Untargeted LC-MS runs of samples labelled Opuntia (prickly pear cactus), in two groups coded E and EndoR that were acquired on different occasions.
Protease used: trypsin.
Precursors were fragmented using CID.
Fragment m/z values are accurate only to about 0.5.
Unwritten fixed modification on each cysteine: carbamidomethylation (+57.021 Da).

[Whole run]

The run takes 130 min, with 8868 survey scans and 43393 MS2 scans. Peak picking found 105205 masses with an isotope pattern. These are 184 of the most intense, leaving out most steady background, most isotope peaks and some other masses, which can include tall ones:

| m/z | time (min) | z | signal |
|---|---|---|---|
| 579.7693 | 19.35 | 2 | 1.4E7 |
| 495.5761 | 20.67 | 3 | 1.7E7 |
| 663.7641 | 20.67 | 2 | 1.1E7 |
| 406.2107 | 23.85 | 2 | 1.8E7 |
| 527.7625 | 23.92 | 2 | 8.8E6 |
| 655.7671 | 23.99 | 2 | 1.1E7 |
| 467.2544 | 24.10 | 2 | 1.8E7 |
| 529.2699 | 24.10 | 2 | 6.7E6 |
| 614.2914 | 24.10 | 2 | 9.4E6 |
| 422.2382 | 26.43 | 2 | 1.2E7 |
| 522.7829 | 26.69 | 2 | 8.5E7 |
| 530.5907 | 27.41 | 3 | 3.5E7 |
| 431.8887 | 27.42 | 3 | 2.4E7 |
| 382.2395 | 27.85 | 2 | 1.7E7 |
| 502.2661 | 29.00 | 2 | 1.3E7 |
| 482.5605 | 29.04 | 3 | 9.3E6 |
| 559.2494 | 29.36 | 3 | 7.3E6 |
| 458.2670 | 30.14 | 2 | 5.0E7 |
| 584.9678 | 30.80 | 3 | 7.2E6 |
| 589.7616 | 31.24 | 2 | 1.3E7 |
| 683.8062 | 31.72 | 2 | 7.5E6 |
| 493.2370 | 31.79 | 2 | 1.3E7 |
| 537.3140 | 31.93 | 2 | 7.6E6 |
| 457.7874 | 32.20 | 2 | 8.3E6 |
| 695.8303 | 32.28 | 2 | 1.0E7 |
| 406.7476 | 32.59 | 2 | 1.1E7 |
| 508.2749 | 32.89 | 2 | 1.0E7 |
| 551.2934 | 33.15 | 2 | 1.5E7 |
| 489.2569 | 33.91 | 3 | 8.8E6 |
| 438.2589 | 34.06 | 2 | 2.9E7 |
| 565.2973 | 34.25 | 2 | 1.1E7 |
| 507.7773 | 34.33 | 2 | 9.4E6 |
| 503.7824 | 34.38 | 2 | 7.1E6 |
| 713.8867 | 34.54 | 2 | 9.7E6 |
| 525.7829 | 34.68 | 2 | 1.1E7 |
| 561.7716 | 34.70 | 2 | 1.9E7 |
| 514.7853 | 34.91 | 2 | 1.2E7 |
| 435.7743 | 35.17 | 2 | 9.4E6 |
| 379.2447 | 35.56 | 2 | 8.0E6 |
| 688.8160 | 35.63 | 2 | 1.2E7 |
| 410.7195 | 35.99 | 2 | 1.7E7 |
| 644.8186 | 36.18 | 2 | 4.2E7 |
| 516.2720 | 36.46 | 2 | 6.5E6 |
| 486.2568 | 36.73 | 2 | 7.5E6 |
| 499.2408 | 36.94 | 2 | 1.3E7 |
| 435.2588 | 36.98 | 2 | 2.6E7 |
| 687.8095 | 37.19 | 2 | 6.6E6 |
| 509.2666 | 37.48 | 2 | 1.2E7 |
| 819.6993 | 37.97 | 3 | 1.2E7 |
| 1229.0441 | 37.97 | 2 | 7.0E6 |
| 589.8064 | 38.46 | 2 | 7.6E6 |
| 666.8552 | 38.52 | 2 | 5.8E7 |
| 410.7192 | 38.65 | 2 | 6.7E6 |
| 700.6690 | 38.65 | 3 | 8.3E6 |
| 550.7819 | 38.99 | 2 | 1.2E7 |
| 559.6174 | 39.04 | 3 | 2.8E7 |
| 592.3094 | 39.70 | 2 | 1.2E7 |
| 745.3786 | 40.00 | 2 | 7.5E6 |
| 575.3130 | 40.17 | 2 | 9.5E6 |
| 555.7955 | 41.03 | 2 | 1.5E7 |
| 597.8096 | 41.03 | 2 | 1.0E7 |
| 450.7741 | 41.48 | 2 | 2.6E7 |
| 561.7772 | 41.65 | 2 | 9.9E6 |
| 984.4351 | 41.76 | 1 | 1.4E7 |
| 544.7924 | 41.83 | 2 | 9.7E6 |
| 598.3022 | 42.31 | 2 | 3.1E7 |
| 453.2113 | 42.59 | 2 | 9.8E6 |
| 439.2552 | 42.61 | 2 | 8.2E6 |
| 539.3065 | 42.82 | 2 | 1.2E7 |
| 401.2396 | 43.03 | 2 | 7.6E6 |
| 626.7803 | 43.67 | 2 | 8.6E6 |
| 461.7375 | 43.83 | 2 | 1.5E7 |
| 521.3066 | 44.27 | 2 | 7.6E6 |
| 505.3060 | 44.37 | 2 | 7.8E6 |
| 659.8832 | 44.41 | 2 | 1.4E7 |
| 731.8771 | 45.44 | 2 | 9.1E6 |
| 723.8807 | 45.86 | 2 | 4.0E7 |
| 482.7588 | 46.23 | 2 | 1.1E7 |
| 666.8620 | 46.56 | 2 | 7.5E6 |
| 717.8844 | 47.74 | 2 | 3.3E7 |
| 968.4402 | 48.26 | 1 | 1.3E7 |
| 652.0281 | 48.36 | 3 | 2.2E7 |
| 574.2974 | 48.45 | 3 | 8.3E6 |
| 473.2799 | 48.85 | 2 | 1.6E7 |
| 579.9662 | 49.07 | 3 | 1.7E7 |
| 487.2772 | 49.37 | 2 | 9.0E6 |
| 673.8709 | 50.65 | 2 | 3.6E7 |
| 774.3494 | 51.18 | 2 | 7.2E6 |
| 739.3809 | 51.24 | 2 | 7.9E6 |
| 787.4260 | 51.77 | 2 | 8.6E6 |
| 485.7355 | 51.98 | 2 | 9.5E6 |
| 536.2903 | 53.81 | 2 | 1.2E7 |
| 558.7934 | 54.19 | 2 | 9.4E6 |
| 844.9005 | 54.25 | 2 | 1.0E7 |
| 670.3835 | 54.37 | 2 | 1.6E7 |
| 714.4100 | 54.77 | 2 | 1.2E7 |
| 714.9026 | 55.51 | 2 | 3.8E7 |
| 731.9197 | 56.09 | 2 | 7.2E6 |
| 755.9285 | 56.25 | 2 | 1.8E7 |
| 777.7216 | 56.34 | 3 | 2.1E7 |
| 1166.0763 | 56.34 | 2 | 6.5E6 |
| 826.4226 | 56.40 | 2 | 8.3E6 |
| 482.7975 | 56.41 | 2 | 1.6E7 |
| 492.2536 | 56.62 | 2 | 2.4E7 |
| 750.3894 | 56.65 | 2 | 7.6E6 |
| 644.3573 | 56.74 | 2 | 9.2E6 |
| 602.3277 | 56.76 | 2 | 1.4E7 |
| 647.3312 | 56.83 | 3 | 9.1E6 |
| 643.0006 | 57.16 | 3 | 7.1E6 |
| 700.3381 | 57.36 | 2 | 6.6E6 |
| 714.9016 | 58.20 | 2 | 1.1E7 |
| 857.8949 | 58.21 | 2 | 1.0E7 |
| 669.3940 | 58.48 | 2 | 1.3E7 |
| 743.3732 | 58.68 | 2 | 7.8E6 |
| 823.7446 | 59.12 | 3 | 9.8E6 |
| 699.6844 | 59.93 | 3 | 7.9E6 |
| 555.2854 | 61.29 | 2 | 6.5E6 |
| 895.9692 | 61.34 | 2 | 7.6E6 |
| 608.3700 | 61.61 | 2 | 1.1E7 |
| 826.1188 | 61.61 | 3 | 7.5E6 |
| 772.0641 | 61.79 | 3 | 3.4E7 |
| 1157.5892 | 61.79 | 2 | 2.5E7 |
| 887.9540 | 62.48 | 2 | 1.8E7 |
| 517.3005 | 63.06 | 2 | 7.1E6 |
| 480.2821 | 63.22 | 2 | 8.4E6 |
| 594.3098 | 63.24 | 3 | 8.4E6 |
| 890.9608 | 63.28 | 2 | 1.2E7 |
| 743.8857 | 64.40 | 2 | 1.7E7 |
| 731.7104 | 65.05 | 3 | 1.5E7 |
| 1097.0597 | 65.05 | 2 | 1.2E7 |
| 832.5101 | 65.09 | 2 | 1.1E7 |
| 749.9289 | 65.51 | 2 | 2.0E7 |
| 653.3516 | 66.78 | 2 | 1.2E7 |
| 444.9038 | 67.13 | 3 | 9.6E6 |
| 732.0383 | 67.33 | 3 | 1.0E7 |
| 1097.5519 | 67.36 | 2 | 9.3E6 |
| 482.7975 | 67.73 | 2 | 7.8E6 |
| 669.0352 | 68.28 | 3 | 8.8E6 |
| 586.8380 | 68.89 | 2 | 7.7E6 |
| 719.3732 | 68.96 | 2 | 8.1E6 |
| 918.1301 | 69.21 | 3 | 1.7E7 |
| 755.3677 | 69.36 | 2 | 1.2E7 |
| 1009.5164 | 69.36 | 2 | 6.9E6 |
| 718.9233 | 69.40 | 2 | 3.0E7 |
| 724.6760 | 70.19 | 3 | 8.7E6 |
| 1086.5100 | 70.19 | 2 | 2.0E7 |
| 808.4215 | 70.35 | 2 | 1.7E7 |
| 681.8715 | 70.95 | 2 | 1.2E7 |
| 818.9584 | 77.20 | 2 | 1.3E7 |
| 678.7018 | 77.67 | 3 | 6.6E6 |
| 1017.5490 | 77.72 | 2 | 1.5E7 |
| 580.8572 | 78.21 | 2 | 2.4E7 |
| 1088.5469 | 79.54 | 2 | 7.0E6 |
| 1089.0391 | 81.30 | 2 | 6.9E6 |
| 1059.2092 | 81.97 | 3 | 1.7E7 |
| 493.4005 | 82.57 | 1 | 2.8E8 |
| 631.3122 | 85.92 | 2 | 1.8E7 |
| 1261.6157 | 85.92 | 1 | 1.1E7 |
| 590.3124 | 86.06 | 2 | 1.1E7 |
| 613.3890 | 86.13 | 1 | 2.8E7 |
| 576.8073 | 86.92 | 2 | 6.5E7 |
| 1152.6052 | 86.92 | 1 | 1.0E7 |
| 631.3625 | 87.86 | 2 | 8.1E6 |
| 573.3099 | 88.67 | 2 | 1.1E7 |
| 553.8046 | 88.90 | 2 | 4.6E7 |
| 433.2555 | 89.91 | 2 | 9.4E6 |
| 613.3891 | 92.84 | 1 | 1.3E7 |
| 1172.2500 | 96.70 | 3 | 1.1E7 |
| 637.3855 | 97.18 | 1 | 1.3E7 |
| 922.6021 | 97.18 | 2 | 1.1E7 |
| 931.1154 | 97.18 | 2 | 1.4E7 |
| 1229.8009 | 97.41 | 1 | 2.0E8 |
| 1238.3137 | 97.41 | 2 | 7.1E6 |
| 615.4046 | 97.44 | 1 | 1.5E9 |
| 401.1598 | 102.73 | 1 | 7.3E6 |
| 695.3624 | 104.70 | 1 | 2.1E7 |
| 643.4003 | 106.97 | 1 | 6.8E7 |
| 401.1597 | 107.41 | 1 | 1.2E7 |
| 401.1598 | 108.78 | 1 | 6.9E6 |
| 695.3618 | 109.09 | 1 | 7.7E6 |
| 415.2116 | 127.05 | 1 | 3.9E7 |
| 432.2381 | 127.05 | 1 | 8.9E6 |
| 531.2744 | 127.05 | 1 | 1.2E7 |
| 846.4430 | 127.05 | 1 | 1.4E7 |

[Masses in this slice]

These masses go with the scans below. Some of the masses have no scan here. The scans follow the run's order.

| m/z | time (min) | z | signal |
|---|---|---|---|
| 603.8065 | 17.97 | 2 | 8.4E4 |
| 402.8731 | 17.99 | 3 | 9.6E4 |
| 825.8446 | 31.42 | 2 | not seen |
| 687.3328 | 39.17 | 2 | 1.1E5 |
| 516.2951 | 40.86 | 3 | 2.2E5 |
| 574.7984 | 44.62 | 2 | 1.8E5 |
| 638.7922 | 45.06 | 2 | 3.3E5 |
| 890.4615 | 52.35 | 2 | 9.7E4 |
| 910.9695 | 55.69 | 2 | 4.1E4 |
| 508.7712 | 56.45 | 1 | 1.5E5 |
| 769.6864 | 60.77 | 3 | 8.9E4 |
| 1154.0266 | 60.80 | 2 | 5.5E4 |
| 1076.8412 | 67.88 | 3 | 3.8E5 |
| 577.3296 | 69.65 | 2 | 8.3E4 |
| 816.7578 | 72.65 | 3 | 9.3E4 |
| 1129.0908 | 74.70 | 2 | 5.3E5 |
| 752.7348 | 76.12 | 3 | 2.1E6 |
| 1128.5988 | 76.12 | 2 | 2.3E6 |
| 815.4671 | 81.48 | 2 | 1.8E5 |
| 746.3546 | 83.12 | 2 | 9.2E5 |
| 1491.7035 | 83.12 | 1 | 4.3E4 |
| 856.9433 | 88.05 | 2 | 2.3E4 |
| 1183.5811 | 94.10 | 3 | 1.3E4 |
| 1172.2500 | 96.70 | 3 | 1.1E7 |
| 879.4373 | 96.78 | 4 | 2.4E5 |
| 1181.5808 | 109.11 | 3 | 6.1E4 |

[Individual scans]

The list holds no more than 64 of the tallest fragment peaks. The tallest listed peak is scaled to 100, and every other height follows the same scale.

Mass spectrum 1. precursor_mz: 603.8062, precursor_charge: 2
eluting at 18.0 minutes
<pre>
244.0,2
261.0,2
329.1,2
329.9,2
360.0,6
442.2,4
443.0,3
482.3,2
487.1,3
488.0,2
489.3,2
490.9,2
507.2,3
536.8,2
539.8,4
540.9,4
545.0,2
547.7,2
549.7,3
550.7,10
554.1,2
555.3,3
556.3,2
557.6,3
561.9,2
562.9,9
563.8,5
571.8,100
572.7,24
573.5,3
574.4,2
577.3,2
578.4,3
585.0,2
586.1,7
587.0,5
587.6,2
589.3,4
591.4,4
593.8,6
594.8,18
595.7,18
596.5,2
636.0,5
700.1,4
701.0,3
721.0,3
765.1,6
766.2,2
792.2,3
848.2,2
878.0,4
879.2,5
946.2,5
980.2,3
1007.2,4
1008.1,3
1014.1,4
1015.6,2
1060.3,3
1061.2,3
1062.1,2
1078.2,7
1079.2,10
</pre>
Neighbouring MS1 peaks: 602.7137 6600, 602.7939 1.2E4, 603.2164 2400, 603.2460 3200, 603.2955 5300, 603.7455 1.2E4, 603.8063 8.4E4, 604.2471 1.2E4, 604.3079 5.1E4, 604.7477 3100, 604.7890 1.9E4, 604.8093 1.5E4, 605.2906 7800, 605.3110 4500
Assigned peaks:
- 261.0: y2
- 360.0: y3
- 507.2: y4
- 636.0: y5
- 765.1: y6
- 1007.2: y8
- 1078.2: y9
- 442.2: b4
- 700.1: b6
- 946.2: b8
- 554.1: b5-17
- 594.8: precursor-18^2
- 595.7: precursor-17^2
- 766.2: y6 isotope
- 1008.1: y8 isotope
Matches:
1. KAEIEEM[+15.9949]VNK: 99%

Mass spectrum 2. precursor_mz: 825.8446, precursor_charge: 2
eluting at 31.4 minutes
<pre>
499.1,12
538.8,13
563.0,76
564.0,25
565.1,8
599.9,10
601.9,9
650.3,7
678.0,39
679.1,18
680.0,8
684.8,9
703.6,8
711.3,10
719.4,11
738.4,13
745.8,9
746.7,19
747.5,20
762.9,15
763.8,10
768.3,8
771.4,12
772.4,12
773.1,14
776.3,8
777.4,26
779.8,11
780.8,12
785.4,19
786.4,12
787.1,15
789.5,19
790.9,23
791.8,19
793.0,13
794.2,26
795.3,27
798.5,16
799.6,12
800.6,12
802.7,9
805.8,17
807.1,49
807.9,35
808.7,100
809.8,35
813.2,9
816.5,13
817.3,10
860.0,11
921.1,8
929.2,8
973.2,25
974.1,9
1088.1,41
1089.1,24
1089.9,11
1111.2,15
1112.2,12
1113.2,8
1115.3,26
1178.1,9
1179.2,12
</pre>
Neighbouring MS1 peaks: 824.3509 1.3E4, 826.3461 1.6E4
Assigned peaks:
- 563.0: y5
- 678.0: y6
- 1178.1: y10
- 776.3: y13^2
- 601.9: b5
- 860.0: b7
- 973.2: b8
- 1088.1: b9
- 816.5: precursor-18^2
- 564.0: y5 isotope
- 679.1: y6 isotope
- 974.1: b8 isotope
- 1089.1: b9 isotope
Matches:
1. VEEDEEELDPSM[+15.9949]GR: 90%

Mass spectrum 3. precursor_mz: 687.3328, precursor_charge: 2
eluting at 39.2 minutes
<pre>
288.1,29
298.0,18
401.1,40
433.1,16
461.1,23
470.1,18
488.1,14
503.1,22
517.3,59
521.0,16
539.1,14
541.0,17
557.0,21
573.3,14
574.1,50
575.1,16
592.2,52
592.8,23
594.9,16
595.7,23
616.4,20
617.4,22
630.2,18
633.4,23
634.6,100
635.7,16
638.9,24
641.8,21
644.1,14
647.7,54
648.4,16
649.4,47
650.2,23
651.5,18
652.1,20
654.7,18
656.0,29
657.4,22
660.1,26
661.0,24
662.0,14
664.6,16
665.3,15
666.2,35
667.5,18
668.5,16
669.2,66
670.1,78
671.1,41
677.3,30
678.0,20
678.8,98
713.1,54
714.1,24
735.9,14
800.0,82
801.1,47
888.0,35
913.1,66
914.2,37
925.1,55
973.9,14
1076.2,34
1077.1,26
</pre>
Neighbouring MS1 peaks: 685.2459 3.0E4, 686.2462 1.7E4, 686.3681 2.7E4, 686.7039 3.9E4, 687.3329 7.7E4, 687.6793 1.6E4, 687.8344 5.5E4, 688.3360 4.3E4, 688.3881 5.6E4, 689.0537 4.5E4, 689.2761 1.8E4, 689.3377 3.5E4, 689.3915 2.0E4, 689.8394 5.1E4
Assigned peaks:
- 541.0: y5
- 656.0: y6
- 713.1: y7
- 800.0: y8
- 913.1: y9
- 1076.2: y10
- 298.0: b3
- 461.1: b4
- 574.1: b5
- 678.0: precursor-18^2
- 575.1: b5 isotope
- 714.1: y7 isotope
- 801.1: y8 isotope
- 914.2: y9 isotope
- 1077.1: y10 isotope
Matches:
1. SPLYISGDSYSGK: 99%

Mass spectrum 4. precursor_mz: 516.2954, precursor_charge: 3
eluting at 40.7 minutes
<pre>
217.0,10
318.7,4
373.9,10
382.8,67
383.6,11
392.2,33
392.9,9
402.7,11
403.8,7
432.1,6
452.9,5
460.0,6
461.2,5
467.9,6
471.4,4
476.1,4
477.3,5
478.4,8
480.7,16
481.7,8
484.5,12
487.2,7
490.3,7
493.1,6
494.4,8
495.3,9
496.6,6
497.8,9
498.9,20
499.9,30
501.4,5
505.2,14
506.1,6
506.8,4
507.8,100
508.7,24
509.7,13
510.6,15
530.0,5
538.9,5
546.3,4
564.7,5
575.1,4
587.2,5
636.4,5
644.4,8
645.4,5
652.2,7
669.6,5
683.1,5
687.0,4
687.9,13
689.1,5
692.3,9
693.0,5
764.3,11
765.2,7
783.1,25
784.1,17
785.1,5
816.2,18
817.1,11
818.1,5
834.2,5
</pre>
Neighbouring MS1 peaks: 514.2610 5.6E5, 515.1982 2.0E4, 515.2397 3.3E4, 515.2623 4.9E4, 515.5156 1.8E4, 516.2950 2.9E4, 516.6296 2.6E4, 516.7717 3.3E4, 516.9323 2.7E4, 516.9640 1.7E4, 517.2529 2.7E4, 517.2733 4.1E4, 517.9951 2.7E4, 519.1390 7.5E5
Assigned peaks:
- 392.2: y7^2
- 687.9: y12^2
- 636.4: b6
- 764.3: b7
- 382.8: b7^2
- 480.7: b9^2
- 687.0: b13^2
- 373.9: b7-18^2
- 495.3: a5
- 510.6: precursor-18^3
Matches:
1. ATRPPLQPVDPLSR: 35%

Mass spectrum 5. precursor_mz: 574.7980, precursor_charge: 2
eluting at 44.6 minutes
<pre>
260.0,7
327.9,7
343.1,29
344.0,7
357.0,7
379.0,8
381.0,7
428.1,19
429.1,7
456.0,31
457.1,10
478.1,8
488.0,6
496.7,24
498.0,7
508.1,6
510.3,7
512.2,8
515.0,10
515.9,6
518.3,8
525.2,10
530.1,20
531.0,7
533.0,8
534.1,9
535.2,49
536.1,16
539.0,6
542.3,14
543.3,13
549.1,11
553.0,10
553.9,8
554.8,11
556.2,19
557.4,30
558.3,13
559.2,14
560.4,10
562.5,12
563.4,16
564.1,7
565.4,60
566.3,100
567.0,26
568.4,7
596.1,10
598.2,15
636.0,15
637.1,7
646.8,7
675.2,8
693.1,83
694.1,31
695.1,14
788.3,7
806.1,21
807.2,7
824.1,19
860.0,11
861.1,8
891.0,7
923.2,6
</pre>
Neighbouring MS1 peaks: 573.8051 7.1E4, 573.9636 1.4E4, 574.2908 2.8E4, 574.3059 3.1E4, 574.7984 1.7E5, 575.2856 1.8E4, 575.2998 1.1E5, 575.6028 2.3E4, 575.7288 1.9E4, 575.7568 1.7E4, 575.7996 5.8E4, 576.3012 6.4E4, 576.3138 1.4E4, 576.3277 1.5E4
Assigned peaks:
- 379.0: y3
- 478.1: y4
- 535.2: y5
- 636.0: y6
- 693.1: y7
- 806.1: y8
- 496.7: y9^2
- 525.2: y10^2
- 343.1: b3
- 456.0: b4
- 675.2: y7-18
- 788.3: y8-18
- 596.1: b6-18
- 428.1: a4
- 565.4: precursor-18^2
- 457.1: b4 isotope
- 536.1: y5 isotope
- 637.1: y6 isotope
- 694.1: y7 isotope
- 807.2: y8 isotope
Matches:
1. VGWIGTGVM[+15.9949]GR: 99%

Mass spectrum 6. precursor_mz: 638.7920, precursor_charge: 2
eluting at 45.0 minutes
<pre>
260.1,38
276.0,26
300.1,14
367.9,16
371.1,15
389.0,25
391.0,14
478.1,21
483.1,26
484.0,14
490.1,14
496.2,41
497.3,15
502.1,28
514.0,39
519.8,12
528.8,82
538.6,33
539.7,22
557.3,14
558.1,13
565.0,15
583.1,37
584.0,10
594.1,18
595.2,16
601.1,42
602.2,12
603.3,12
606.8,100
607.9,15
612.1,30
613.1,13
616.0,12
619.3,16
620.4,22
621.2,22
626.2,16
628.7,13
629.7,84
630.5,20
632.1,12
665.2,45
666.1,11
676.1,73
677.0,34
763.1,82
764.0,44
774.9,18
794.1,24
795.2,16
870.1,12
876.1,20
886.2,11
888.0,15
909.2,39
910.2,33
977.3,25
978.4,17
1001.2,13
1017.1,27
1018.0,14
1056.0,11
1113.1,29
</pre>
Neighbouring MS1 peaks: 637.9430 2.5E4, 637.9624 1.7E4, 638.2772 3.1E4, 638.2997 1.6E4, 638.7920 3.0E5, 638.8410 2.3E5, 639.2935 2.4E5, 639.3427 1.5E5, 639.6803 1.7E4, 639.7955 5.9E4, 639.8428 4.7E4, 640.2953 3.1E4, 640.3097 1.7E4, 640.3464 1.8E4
Assigned peaks:
- 260.1: y2
- 389.0: y3
- 502.1: y4
- 665.2: y5
- 794.1: y6
- 909.2: y7
- 528.8: y8^2
- 557.3: y9^2
- 367.9: b3
- 483.1: b4
- 612.1: b5
- 888.0: b7
- 1017.1: b8
- 371.1: y3-18
- 594.1: b5-18
- 870.1: b7-18
- 629.7: precursor-18^2
- 613.1: b5 isotope
- 666.1: y5 isotope
- 795.2: y6 isotope
- 1018.0: b8 isotope
Matches:
1. YGM[+15.9949]DEYLELK: 95%

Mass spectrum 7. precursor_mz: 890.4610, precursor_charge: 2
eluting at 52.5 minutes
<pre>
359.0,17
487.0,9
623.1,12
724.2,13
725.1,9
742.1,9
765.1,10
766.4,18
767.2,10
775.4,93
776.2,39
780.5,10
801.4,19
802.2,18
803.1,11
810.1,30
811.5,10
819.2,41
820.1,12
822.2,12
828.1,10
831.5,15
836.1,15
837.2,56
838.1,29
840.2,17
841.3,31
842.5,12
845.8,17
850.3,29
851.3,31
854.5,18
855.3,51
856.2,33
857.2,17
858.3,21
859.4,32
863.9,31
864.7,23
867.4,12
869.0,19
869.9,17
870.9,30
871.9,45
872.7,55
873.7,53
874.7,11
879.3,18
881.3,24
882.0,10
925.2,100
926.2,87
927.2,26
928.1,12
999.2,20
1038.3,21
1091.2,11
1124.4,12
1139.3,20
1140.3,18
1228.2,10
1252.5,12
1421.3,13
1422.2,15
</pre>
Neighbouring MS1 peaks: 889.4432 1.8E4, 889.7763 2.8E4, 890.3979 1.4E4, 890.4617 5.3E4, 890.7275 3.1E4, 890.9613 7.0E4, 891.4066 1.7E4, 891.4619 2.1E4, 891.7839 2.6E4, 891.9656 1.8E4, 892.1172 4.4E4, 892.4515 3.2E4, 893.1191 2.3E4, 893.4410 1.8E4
Assigned peaks:
- 359.0: y3
- 487.0: y4
- 828.1: y7
- 925.2: y8
- 1038.3: y9
- 1139.3: y10
- 1252.5: y11
- 775.4: y14^2
- 742.1: b7
- 855.3: b8
- 623.1: b6-18
- 724.2: b7-18
- 837.2: b8-18
- 881.3: precursor-18^2
- 838.1: b8-18 isotope
- 856.2: b8 isotope
Matches:
1. ETPAELTLPNNIQPDK: 99%

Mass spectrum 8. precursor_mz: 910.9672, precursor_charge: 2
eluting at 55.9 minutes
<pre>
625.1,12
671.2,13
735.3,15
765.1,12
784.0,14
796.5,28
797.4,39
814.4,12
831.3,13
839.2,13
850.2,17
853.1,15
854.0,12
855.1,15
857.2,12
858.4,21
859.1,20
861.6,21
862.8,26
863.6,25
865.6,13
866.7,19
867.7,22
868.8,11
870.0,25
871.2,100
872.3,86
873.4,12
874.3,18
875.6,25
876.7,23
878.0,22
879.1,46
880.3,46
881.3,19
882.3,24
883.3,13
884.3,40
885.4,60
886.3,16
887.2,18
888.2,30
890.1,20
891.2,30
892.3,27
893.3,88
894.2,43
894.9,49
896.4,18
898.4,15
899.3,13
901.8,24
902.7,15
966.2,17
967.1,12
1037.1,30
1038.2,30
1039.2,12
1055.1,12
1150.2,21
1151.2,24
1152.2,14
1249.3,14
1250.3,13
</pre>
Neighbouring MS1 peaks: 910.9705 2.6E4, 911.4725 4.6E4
Assigned peaks:
- 797.4: y14^2
- 671.2: b6
Matches:
1. LDEDVVIANLDADKYK: 90%

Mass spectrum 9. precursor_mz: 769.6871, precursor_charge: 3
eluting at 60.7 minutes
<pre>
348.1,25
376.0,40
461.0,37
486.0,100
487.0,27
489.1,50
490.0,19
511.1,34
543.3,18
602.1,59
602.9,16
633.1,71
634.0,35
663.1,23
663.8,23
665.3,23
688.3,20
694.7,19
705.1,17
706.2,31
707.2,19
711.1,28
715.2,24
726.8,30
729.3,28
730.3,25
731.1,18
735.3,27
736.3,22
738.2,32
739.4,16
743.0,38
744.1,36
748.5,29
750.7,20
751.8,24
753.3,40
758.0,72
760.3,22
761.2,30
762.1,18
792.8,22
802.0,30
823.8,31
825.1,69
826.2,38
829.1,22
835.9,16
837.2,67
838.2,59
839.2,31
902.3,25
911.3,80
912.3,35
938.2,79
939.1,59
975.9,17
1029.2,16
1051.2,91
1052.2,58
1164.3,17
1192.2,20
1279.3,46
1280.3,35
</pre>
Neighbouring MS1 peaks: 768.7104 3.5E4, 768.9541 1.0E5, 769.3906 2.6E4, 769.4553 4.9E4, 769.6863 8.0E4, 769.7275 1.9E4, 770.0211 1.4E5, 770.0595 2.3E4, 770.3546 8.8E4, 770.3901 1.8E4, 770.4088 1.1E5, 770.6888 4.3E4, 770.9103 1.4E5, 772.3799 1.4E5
Assigned peaks:
- 486.0: y4
- 633.1: y5
- 837.2: y7
- 543.3: y9^2
- 753.3: y13^2
- 975.9: y17^2
- 705.1: b7
- 911.3: b17^2
- 792.8: y14-18^2
- 726.8: b14-18^2
- 902.3: b17-18^2
- 802.0: y14^2 or b8
- 487.0: y4 isotope
- 634.0: y5 isotope
Matches:
1. ATIANM[+15.9949]SPEYGATM[+15.9949]GFFPVDR: 90%

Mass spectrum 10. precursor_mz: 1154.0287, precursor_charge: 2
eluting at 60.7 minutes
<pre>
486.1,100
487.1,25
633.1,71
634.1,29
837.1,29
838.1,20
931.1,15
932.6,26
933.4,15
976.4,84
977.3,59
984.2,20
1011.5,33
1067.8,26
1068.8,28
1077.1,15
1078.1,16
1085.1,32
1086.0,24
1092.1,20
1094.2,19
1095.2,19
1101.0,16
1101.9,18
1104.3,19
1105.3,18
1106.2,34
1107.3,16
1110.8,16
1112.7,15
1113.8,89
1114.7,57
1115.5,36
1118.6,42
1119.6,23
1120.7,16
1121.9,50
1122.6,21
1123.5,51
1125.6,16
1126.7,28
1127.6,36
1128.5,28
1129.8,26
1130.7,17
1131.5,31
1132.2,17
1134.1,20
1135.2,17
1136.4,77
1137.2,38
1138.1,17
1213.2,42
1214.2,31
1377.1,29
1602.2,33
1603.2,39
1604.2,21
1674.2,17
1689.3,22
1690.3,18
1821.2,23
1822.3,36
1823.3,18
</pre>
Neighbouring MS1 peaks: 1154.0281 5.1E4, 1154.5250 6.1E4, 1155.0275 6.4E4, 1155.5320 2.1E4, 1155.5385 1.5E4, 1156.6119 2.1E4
Same neutral mass as scan 9, in a different charge state and at about the same time. Recurring here: that scan's y4, y5 and y7.
Assigned peaks:
- 486.1: y4
- 633.1: y5
- 837.1: y7
- 984.2: y8
- 1085.1: y9
- 1213.2: y11
- 1011.5: y18^2
- 1067.8: y19^2
- 1118.6: y20^2
- 931.1: b9
- 1094.2: b10
- 1077.1: b10-17
- 487.1: y4 isotope
- 634.1: y5 isotope
- 1086.0: y9 isotope
- 1214.2: y11 isotope
Matches:
1. ATIANM[+15.9949]SPEYGATM[+15.9949]GFFPVDR: 99%

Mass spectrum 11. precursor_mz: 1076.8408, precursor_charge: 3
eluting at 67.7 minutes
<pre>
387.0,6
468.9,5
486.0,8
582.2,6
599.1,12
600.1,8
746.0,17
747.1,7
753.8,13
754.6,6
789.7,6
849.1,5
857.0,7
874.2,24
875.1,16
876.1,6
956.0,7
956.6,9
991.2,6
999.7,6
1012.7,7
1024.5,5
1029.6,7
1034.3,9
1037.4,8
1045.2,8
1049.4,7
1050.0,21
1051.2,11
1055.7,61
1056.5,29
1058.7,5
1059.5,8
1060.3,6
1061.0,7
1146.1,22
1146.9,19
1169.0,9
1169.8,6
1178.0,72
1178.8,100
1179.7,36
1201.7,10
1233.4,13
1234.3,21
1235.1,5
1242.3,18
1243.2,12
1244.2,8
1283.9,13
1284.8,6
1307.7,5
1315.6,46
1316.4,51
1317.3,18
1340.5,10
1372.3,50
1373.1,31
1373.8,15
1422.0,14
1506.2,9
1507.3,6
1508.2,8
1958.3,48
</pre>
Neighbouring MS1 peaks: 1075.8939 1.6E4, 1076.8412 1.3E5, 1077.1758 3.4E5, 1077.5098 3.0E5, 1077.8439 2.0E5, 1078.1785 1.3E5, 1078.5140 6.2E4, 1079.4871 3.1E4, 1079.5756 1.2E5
Assigned peaks:
- 753.8: y13^2
- 789.7: y14^2
- 956.0: y17^2
- 1012.7: y18^2
- 1178.0: y21^2
- 1242.3: y22^2
- 1315.6: y23^2
- 1372.3: y24^2
- 1422.0: y25^2
- 991.2: y26^3
- 387.0: b3
- 486.0: b4
- 599.1: b5
- 746.0: b6
- 874.2: b7
- 1178.8: b21^2
- 1169.0: y21-18^2
- 1233.4: y22-17^2 or y22-18^2
- 747.1: b6 isotope
- 875.1: b7 isotope
Matches:
1. CPEVLFQPSFIGM[+15.9949]EAPGIHETTYNSIM[+15.9949]K: 90%

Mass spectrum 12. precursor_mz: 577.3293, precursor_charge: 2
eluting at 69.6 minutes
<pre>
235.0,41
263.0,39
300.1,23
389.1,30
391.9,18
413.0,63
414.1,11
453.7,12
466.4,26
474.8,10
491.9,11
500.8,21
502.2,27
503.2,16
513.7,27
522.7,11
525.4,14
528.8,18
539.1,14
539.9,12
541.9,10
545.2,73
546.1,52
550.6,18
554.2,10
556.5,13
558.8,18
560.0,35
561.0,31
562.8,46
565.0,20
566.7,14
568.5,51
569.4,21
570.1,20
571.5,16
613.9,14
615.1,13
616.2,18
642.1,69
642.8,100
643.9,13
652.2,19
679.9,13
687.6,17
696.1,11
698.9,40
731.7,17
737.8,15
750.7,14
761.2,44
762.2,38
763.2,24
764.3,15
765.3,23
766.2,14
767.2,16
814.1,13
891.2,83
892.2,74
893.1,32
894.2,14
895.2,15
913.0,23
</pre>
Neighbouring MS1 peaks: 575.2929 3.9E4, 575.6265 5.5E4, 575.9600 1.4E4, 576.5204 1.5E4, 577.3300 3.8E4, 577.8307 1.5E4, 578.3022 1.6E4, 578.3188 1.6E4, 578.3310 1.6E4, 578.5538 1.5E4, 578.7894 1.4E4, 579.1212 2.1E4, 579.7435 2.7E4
Assigned peaks:
- 389.1: y3
- 502.2: y4
- 615.1: y5
- 891.2: y7
- 263.0: b2
- 391.9: b3
- 539.1: b4
- 652.2: b5
- 765.3: b6
- 235.0: a2
- 568.5: precursor-18^2
- 766.2: b6 isotope
Matches:
1. VYEFILELK: 99%

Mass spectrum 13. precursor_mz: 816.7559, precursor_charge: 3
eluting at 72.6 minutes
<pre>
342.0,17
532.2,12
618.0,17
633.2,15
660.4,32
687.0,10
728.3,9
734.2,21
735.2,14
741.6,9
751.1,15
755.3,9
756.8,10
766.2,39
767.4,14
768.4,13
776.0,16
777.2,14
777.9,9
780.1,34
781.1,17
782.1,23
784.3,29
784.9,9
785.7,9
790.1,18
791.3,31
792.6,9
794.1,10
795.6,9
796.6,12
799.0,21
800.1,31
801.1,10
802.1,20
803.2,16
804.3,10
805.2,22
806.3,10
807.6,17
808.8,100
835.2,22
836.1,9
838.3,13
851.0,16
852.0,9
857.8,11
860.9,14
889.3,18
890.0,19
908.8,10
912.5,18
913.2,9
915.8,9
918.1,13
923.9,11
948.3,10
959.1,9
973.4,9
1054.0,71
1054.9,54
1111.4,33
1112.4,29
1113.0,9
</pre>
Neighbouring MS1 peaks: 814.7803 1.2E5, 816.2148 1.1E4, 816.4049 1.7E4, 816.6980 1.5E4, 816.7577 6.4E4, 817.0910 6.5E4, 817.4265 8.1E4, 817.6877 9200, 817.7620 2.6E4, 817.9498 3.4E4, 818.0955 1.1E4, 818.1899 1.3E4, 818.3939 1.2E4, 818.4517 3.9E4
Assigned peaks:
- 532.2: y4
- 633.2: y5
- 734.2: y6
- 835.2: y7
- 948.3: y8
- 923.9: y17^2
- 1054.0: y19^2
- 1111.4: y20^2
- 342.0: b3
- 802.1: b7
- 687.0: b12^2
- 807.6: b15^2
- 857.8: b16^2
- 959.1: b18^2
- 836.1: y7 isotope
Matches:
1. PEDPYAERPLFGGALTTTFPLR: 90%

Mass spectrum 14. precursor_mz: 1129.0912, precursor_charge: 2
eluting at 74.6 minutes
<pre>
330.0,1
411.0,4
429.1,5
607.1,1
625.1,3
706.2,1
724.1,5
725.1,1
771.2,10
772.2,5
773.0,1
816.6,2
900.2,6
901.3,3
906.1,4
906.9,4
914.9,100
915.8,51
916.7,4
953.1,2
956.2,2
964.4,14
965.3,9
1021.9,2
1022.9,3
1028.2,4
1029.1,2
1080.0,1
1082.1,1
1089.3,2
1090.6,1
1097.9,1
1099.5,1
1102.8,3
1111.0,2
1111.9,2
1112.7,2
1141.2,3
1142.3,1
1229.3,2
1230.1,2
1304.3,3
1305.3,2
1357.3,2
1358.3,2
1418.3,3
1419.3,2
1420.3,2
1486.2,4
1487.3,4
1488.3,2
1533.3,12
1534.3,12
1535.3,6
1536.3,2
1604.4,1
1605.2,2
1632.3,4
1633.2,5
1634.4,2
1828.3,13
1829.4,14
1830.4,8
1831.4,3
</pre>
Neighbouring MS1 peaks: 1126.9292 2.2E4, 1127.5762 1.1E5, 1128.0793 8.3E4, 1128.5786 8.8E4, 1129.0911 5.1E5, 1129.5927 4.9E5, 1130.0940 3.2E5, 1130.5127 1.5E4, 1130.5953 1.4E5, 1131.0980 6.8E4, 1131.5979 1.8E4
Assigned peaks:
- 771.2: y7
- 900.2: y8
- 1028.2: y9
- 1141.2: y10
- 1304.3: y11
- 1533.3: y13
- 914.9: y16^2
- 964.4: y17^2
- 429.1: b4
- 625.1: b6
- 724.1: b7
- 411.0: b4-18
- 725.1: b7 isotope
- 772.2: y7 isotope
- 901.3: y8 isotope
- 1029.1: y9 isotope
- 1142.3: y10 isotope
- 1305.3: y11 isotope
- 1534.3: y13 isotope
Matches:
1. DTIVPVVNN[+0.9840]YLQEPTDLVAR: 50%
2. DTIVPVVN[+0.9840]NYLQEPTDLVAR: 50%

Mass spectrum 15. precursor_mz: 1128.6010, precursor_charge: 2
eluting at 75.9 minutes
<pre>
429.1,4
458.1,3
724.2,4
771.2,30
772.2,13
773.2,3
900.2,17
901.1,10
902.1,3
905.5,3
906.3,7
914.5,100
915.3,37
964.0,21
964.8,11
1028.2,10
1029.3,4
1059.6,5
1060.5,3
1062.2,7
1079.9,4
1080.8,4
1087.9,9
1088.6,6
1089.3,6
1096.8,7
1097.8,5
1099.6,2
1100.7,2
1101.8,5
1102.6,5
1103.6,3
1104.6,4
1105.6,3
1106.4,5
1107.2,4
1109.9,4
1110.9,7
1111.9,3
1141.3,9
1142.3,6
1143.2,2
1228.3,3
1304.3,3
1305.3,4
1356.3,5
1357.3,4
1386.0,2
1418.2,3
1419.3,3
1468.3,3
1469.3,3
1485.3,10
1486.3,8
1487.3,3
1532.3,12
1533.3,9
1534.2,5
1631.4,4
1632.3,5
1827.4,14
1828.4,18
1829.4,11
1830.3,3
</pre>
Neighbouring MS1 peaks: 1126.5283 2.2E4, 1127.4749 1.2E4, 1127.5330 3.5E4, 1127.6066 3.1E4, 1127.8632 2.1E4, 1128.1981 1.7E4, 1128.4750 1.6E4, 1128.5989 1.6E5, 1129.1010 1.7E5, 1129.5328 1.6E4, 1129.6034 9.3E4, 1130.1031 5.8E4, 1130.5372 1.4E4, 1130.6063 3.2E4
Assigned peaks:
- 458.1: y4
- 771.2: y7
- 900.2: y8
- 1028.2: y9
- 1141.3: y10
- 1304.3: y11
- 1631.4: y14
- 914.5: y16^2
- 964.0: y17^2
- 429.1: b4
- 724.2: b7
- 1228.3: b11
- 1356.3: b12
- 1485.3: b13
- 772.2: y7 isotope
- 901.1: y8 isotope
- 1029.3: y9 isotope
- 1142.3: y10 isotope
- 1357.3: b12 isotope
- 1486.3: b13 isotope
- 1632.3: y14 isotope
Matches:
1. DTIVPVVNNYLQEPTDLVAR: 99%

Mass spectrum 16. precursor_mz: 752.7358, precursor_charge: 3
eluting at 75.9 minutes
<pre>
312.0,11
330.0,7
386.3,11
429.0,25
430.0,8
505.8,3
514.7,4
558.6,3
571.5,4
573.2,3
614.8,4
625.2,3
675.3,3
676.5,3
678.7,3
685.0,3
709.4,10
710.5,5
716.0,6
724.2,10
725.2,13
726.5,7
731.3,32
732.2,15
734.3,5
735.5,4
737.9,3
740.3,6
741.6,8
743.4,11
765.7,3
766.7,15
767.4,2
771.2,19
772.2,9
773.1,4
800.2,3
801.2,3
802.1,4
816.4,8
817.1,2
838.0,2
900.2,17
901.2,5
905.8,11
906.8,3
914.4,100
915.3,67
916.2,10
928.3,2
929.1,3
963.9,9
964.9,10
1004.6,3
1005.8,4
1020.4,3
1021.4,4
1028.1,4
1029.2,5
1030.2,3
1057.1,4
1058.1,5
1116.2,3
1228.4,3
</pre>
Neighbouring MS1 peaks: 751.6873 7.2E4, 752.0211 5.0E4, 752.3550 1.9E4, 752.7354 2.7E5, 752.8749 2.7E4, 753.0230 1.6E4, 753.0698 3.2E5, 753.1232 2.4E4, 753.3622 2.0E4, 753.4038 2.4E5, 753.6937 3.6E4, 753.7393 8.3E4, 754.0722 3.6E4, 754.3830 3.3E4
Same neutral mass as scan 15, in a different charge state and at about the same time. The peaks in common include scan 15's b4, b7, b11, y7, y8, y16^2 and y17^2.
Assigned peaks:
- 573.2: y5
- 771.2: y7
- 386.3: y7^2
- 900.2: y8
- 514.7: y9^2
- 709.4: y12^2
- 766.7: y13^2
- 816.4: y14^2
- 914.4: y16^2
- 963.9: y17^2
- 1020.4: y18^2
- 330.0: b3
- 429.0: b4
- 625.2: b6
- 724.2: b7
- 1228.4: b11
- 614.8: b11^2
- 678.7: b12^2
- 743.4: b13^2
- 1005.8: b18^2
- 312.0: b3-18
- 905.8: y16-17^2 or y16-18^2
- 430.0: b4 isotope
- 772.2: y7 isotope
- 901.2: y8 isotope
Matches:
1. DTIVPVVNNYLQEPTDLVAR: 99%

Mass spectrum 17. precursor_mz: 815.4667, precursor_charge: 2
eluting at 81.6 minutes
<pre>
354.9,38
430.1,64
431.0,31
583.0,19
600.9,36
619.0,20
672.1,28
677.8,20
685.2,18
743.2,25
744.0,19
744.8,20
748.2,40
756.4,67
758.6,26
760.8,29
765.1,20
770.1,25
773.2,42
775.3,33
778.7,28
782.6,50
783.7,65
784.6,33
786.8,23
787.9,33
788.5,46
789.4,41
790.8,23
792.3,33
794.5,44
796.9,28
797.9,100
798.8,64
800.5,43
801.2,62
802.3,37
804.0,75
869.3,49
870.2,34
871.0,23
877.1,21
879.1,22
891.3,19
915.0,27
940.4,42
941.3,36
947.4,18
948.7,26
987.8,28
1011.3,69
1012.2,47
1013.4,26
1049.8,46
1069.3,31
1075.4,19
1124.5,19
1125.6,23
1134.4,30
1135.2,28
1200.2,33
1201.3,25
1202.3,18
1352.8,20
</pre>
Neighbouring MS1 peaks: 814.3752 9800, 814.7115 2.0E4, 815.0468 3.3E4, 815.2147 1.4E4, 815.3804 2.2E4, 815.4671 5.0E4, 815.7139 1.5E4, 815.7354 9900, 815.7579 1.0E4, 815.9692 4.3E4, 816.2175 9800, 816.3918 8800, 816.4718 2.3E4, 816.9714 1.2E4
Assigned peaks:
- 430.1: y4
- 756.4: y7
- 869.3: y8
- 940.4: y9
- 1011.3: y10
- 1124.5: y11
- 619.0: b6
- 672.1: b7-18
- 743.2: b8-18
- 1069.3: b11-18
- 870.2: y8 isotope
- 1012.2: y10 isotope
Matches:
1. EGM[+15.9949]ATLAALNVLGIIK: 90%

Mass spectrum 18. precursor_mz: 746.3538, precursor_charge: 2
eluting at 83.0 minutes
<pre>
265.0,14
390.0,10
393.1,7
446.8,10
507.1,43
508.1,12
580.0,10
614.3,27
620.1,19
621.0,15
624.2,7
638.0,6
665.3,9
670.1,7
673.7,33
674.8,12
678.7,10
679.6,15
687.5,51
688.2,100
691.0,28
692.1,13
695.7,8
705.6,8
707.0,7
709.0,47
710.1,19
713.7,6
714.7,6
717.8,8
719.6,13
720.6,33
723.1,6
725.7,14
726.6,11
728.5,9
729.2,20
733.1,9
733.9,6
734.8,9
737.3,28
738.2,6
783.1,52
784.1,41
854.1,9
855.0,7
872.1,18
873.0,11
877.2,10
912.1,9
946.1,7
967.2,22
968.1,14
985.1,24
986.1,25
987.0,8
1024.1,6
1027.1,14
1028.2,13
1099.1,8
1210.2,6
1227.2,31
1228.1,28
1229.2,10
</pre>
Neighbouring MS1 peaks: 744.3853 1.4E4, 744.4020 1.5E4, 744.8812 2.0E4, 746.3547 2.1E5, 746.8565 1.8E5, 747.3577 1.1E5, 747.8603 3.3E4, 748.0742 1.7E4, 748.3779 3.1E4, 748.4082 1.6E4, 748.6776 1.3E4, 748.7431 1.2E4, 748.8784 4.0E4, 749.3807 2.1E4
Assigned peaks:
- 393.1: y3
- 507.1: y4
- 620.1: y5
- 783.1: y6
- 912.1: y7
- 1027.1: y8
- 580.0: b5
- 709.0: b6
- 872.1: b7
- 985.1: b8
- 1099.1: b9
- 446.8: b4-18
- 691.0: b6-18
- 854.1: b7-18
- 967.2: b8-18
- 265.0: y2 or b2
- 1227.2: y10 or b10
- 737.3: precursor-18^2
- 508.1: y4 isotope
- 692.1: b6-18 isotope
- 710.1: b6 isotope
- 873.0: b7 isotope
- 968.1: b8-18 isotope
Matches:
1. YTTVDEYLNQFV: 99%

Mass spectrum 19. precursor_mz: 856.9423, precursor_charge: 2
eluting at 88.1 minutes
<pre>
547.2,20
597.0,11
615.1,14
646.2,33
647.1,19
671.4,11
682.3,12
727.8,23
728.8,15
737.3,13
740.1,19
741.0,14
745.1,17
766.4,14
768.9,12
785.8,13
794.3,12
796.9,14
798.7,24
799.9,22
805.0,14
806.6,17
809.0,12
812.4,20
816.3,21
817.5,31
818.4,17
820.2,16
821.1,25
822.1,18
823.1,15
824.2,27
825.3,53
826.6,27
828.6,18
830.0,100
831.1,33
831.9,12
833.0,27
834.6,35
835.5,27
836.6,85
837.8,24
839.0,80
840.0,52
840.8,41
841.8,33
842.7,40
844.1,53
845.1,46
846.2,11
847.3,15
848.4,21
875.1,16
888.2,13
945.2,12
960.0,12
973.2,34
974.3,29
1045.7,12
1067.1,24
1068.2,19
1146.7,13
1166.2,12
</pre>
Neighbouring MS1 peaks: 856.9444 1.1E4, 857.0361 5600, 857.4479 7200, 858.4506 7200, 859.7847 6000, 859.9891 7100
Assigned peaks:
- 547.2: y5
- 646.2: y6
- 745.1: y7
- 973.2: y9
- 727.8: y14^2
- 740.1: b7
- 1166.2: b11
- 647.1: y6 isotope
Matches:
1. [-17.0265]-QM[+15.9949]LGPDVDLVVADITK: 90%

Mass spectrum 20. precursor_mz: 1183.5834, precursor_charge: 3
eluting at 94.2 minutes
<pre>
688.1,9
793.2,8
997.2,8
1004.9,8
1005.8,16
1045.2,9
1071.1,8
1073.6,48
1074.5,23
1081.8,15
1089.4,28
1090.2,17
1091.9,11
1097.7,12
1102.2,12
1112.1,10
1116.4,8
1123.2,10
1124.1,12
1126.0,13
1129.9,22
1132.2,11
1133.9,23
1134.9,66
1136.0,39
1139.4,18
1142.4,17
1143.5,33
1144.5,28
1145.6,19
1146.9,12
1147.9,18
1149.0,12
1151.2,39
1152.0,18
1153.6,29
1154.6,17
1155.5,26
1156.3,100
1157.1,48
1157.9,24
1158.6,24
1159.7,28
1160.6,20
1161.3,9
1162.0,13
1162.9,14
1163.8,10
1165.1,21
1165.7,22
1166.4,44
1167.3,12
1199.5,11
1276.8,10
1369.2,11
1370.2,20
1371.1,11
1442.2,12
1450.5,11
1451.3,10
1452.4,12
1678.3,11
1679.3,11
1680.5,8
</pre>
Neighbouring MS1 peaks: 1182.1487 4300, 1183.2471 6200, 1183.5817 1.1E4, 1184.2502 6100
Assigned peaks: no assignments
Matches: no peptide assigned

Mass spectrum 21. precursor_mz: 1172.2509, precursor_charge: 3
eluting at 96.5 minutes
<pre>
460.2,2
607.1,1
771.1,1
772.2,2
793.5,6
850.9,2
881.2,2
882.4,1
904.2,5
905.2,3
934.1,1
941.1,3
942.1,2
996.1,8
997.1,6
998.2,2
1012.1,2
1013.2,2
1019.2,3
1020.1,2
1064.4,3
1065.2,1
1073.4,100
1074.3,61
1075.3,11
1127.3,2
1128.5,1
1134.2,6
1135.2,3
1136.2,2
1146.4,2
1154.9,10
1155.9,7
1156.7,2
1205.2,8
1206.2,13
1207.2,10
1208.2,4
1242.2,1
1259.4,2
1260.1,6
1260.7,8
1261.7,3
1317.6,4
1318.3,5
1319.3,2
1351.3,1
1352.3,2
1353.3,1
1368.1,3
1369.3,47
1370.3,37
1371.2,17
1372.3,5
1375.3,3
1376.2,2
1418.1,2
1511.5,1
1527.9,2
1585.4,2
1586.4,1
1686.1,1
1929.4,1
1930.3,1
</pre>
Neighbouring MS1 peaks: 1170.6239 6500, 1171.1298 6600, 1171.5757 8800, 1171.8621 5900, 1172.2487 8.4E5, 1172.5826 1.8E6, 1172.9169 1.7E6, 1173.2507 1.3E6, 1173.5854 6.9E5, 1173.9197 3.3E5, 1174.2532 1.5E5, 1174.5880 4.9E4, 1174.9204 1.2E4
Assigned peaks:
- 904.2: y8
- 1019.2: y9
- 1134.2: y10
- 1205.2: y11
- 1318.3: y12
- 1375.3: y13
- 850.9: y16^2
- 1073.4: y21^2
- 1154.9: y22^2
- 1260.1: y24^2
- 1317.6: y25^2
- 1368.1: y26^2
- 1206.2: b13
- 1369.3: b14
- 905.2: y8 isotope
- 1020.1: y9 isotope
- 1135.2: y10 isotope
- 1207.2: b13 isotope
- 1319.3: y12 isotope
- 1370.3: b14 isotope
- 1376.2: y13 isotope
Matches:
1. VAGGPLGEVTDPLYPGGSFDPLGLADDPEAFAELK: 90%

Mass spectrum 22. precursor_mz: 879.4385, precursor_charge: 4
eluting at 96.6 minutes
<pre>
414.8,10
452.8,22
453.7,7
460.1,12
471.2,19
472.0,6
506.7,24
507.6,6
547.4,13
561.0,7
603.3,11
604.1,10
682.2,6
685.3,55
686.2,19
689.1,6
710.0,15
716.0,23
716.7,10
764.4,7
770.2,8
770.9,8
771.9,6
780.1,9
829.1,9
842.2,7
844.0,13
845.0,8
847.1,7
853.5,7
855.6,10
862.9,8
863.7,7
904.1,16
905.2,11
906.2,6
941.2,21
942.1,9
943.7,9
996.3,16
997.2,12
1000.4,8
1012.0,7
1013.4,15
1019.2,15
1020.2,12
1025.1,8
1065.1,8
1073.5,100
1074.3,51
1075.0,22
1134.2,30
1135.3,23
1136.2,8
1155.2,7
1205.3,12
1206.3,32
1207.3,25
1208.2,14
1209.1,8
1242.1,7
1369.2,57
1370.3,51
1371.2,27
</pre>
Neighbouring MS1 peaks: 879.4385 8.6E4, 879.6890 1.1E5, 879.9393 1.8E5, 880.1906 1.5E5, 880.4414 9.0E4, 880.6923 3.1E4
Same neutral mass as scan 21, in a different charge state and at about the same time. Recurring here: scan 21's b13, b14, y8, y9, y10, y11 and y21^2.
Assigned peaks:
- 460.1: y4
- 904.1: y8
- 1019.2: y9
- 1134.2: y10
- 1205.3: y11
- 1025.1: y20^2
- 1073.5: y21^2
- 780.1: b9
- 1206.3: b13
- 1369.2: b14
- 685.3: b14^2
- 996.3: b11 or y19^2
- 905.2: y8 isotope
- 1020.2: y9 isotope
- 1135.3: y10 isotope
- 1207.3: b13 isotope
- 1370.3: b14 isotope
Matches:
1. VAGGPLGEVTDPLYPGGSFDPLGLADDPEAFAELK: 90%

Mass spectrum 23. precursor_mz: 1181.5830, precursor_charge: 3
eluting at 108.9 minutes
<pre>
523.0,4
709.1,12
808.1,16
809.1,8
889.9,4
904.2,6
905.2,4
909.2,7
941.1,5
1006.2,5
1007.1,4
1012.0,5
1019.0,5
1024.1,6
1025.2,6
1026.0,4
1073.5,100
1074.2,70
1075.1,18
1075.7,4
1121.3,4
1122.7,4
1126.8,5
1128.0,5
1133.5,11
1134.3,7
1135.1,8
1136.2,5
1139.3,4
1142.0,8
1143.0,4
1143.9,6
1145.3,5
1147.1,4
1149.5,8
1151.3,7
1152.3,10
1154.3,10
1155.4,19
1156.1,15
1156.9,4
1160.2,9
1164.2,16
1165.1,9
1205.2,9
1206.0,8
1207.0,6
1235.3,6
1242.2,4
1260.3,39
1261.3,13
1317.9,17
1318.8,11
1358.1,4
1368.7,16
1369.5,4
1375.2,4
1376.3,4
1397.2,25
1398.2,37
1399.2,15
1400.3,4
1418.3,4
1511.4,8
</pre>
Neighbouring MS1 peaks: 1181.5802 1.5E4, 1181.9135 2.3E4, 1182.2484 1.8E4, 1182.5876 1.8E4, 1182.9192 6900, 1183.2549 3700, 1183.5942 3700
Assigned peaks:
- 904.2: y8
- 1073.5: y21^2
- 1155.4: y22^2
- 1260.3: y24^2
- 1317.9: y25^2
- 523.0: b6
- 709.1: b8
- 808.1: b9
- 909.2: b10
- 1121.3: b12
- 1368.7: b28^2
- 1205.2: y11 or b25^2
- 809.1: b9 isotope
- 905.2: y8 isotope
Matches:
1. [+27.9949]-VAGGPLGEVTDPLYPGGSFDPLGLADDPEAFAELK: 40%

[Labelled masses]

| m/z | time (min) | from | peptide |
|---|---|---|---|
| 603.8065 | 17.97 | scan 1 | KAEIEEM[+15.9949]VNK |
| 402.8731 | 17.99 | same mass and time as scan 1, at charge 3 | KAEIEEM[+15.9949]VNK |
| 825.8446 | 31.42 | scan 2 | VEEDEEELDPSM[+15.9949]GR |
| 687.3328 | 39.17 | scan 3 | SPLYISGDSYSGK |
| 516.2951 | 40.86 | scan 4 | ATRPPLQPVDPLSR (only a guess) |
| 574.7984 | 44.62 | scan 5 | VGWIGTGVM[+15.9949]GR |
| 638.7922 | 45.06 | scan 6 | YGM[+15.9949]DEYLELK |
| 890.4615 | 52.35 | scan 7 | ETPAELTLPNNIQPDK |
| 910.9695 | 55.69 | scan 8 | LDEDVVIANLDADKYK |
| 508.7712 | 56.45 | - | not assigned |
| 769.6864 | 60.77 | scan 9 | ATIANM[+15.9949]SPEYGATM[+15.9949]GFFPVDR |
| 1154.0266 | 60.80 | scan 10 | ATIANM[+15.9949]SPEYGATM[+15.9949]GFFPVDR |
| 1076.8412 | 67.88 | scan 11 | CPEVLFQPSFIGM[+15.9949]EAPGIHETTYNSIM[+15.9949]K |
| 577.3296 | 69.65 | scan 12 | VYEFILELK |
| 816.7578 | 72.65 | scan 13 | PEDPYAERPLFGGALTTTFPLR |
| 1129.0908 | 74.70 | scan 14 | DTIVPVVNN[+0.9840]YLQEPTDLVAR (site uncertain) |
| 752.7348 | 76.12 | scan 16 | DTIVPVVNNYLQEPTDLVAR |
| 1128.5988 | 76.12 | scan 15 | DTIVPVVNNYLQEPTDLVAR |
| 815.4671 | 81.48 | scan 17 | EGM[+15.9949]ATLAALNVLGIIK |
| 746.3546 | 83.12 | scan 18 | YTTVDEYLNQFV |
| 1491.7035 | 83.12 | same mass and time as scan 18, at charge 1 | YTTVDEYLNQFV |
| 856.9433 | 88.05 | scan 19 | [-17.0265]-QM[+15.9949]LGPDVDLVVADITK |
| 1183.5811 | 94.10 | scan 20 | not assigned |
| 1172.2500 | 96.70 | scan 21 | VAGGPLGEVTDPLYPGGSFDPLGLADDPEAFAELK |
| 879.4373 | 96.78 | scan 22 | VAGGPLGEVTDPLYPGGSFDPLGLADDPEAFAELK |
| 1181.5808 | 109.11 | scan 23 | [+27.9949]-VAGGPLGEVTDPLYPGGSFDPLGLADDPEAFAELK (only a guess) |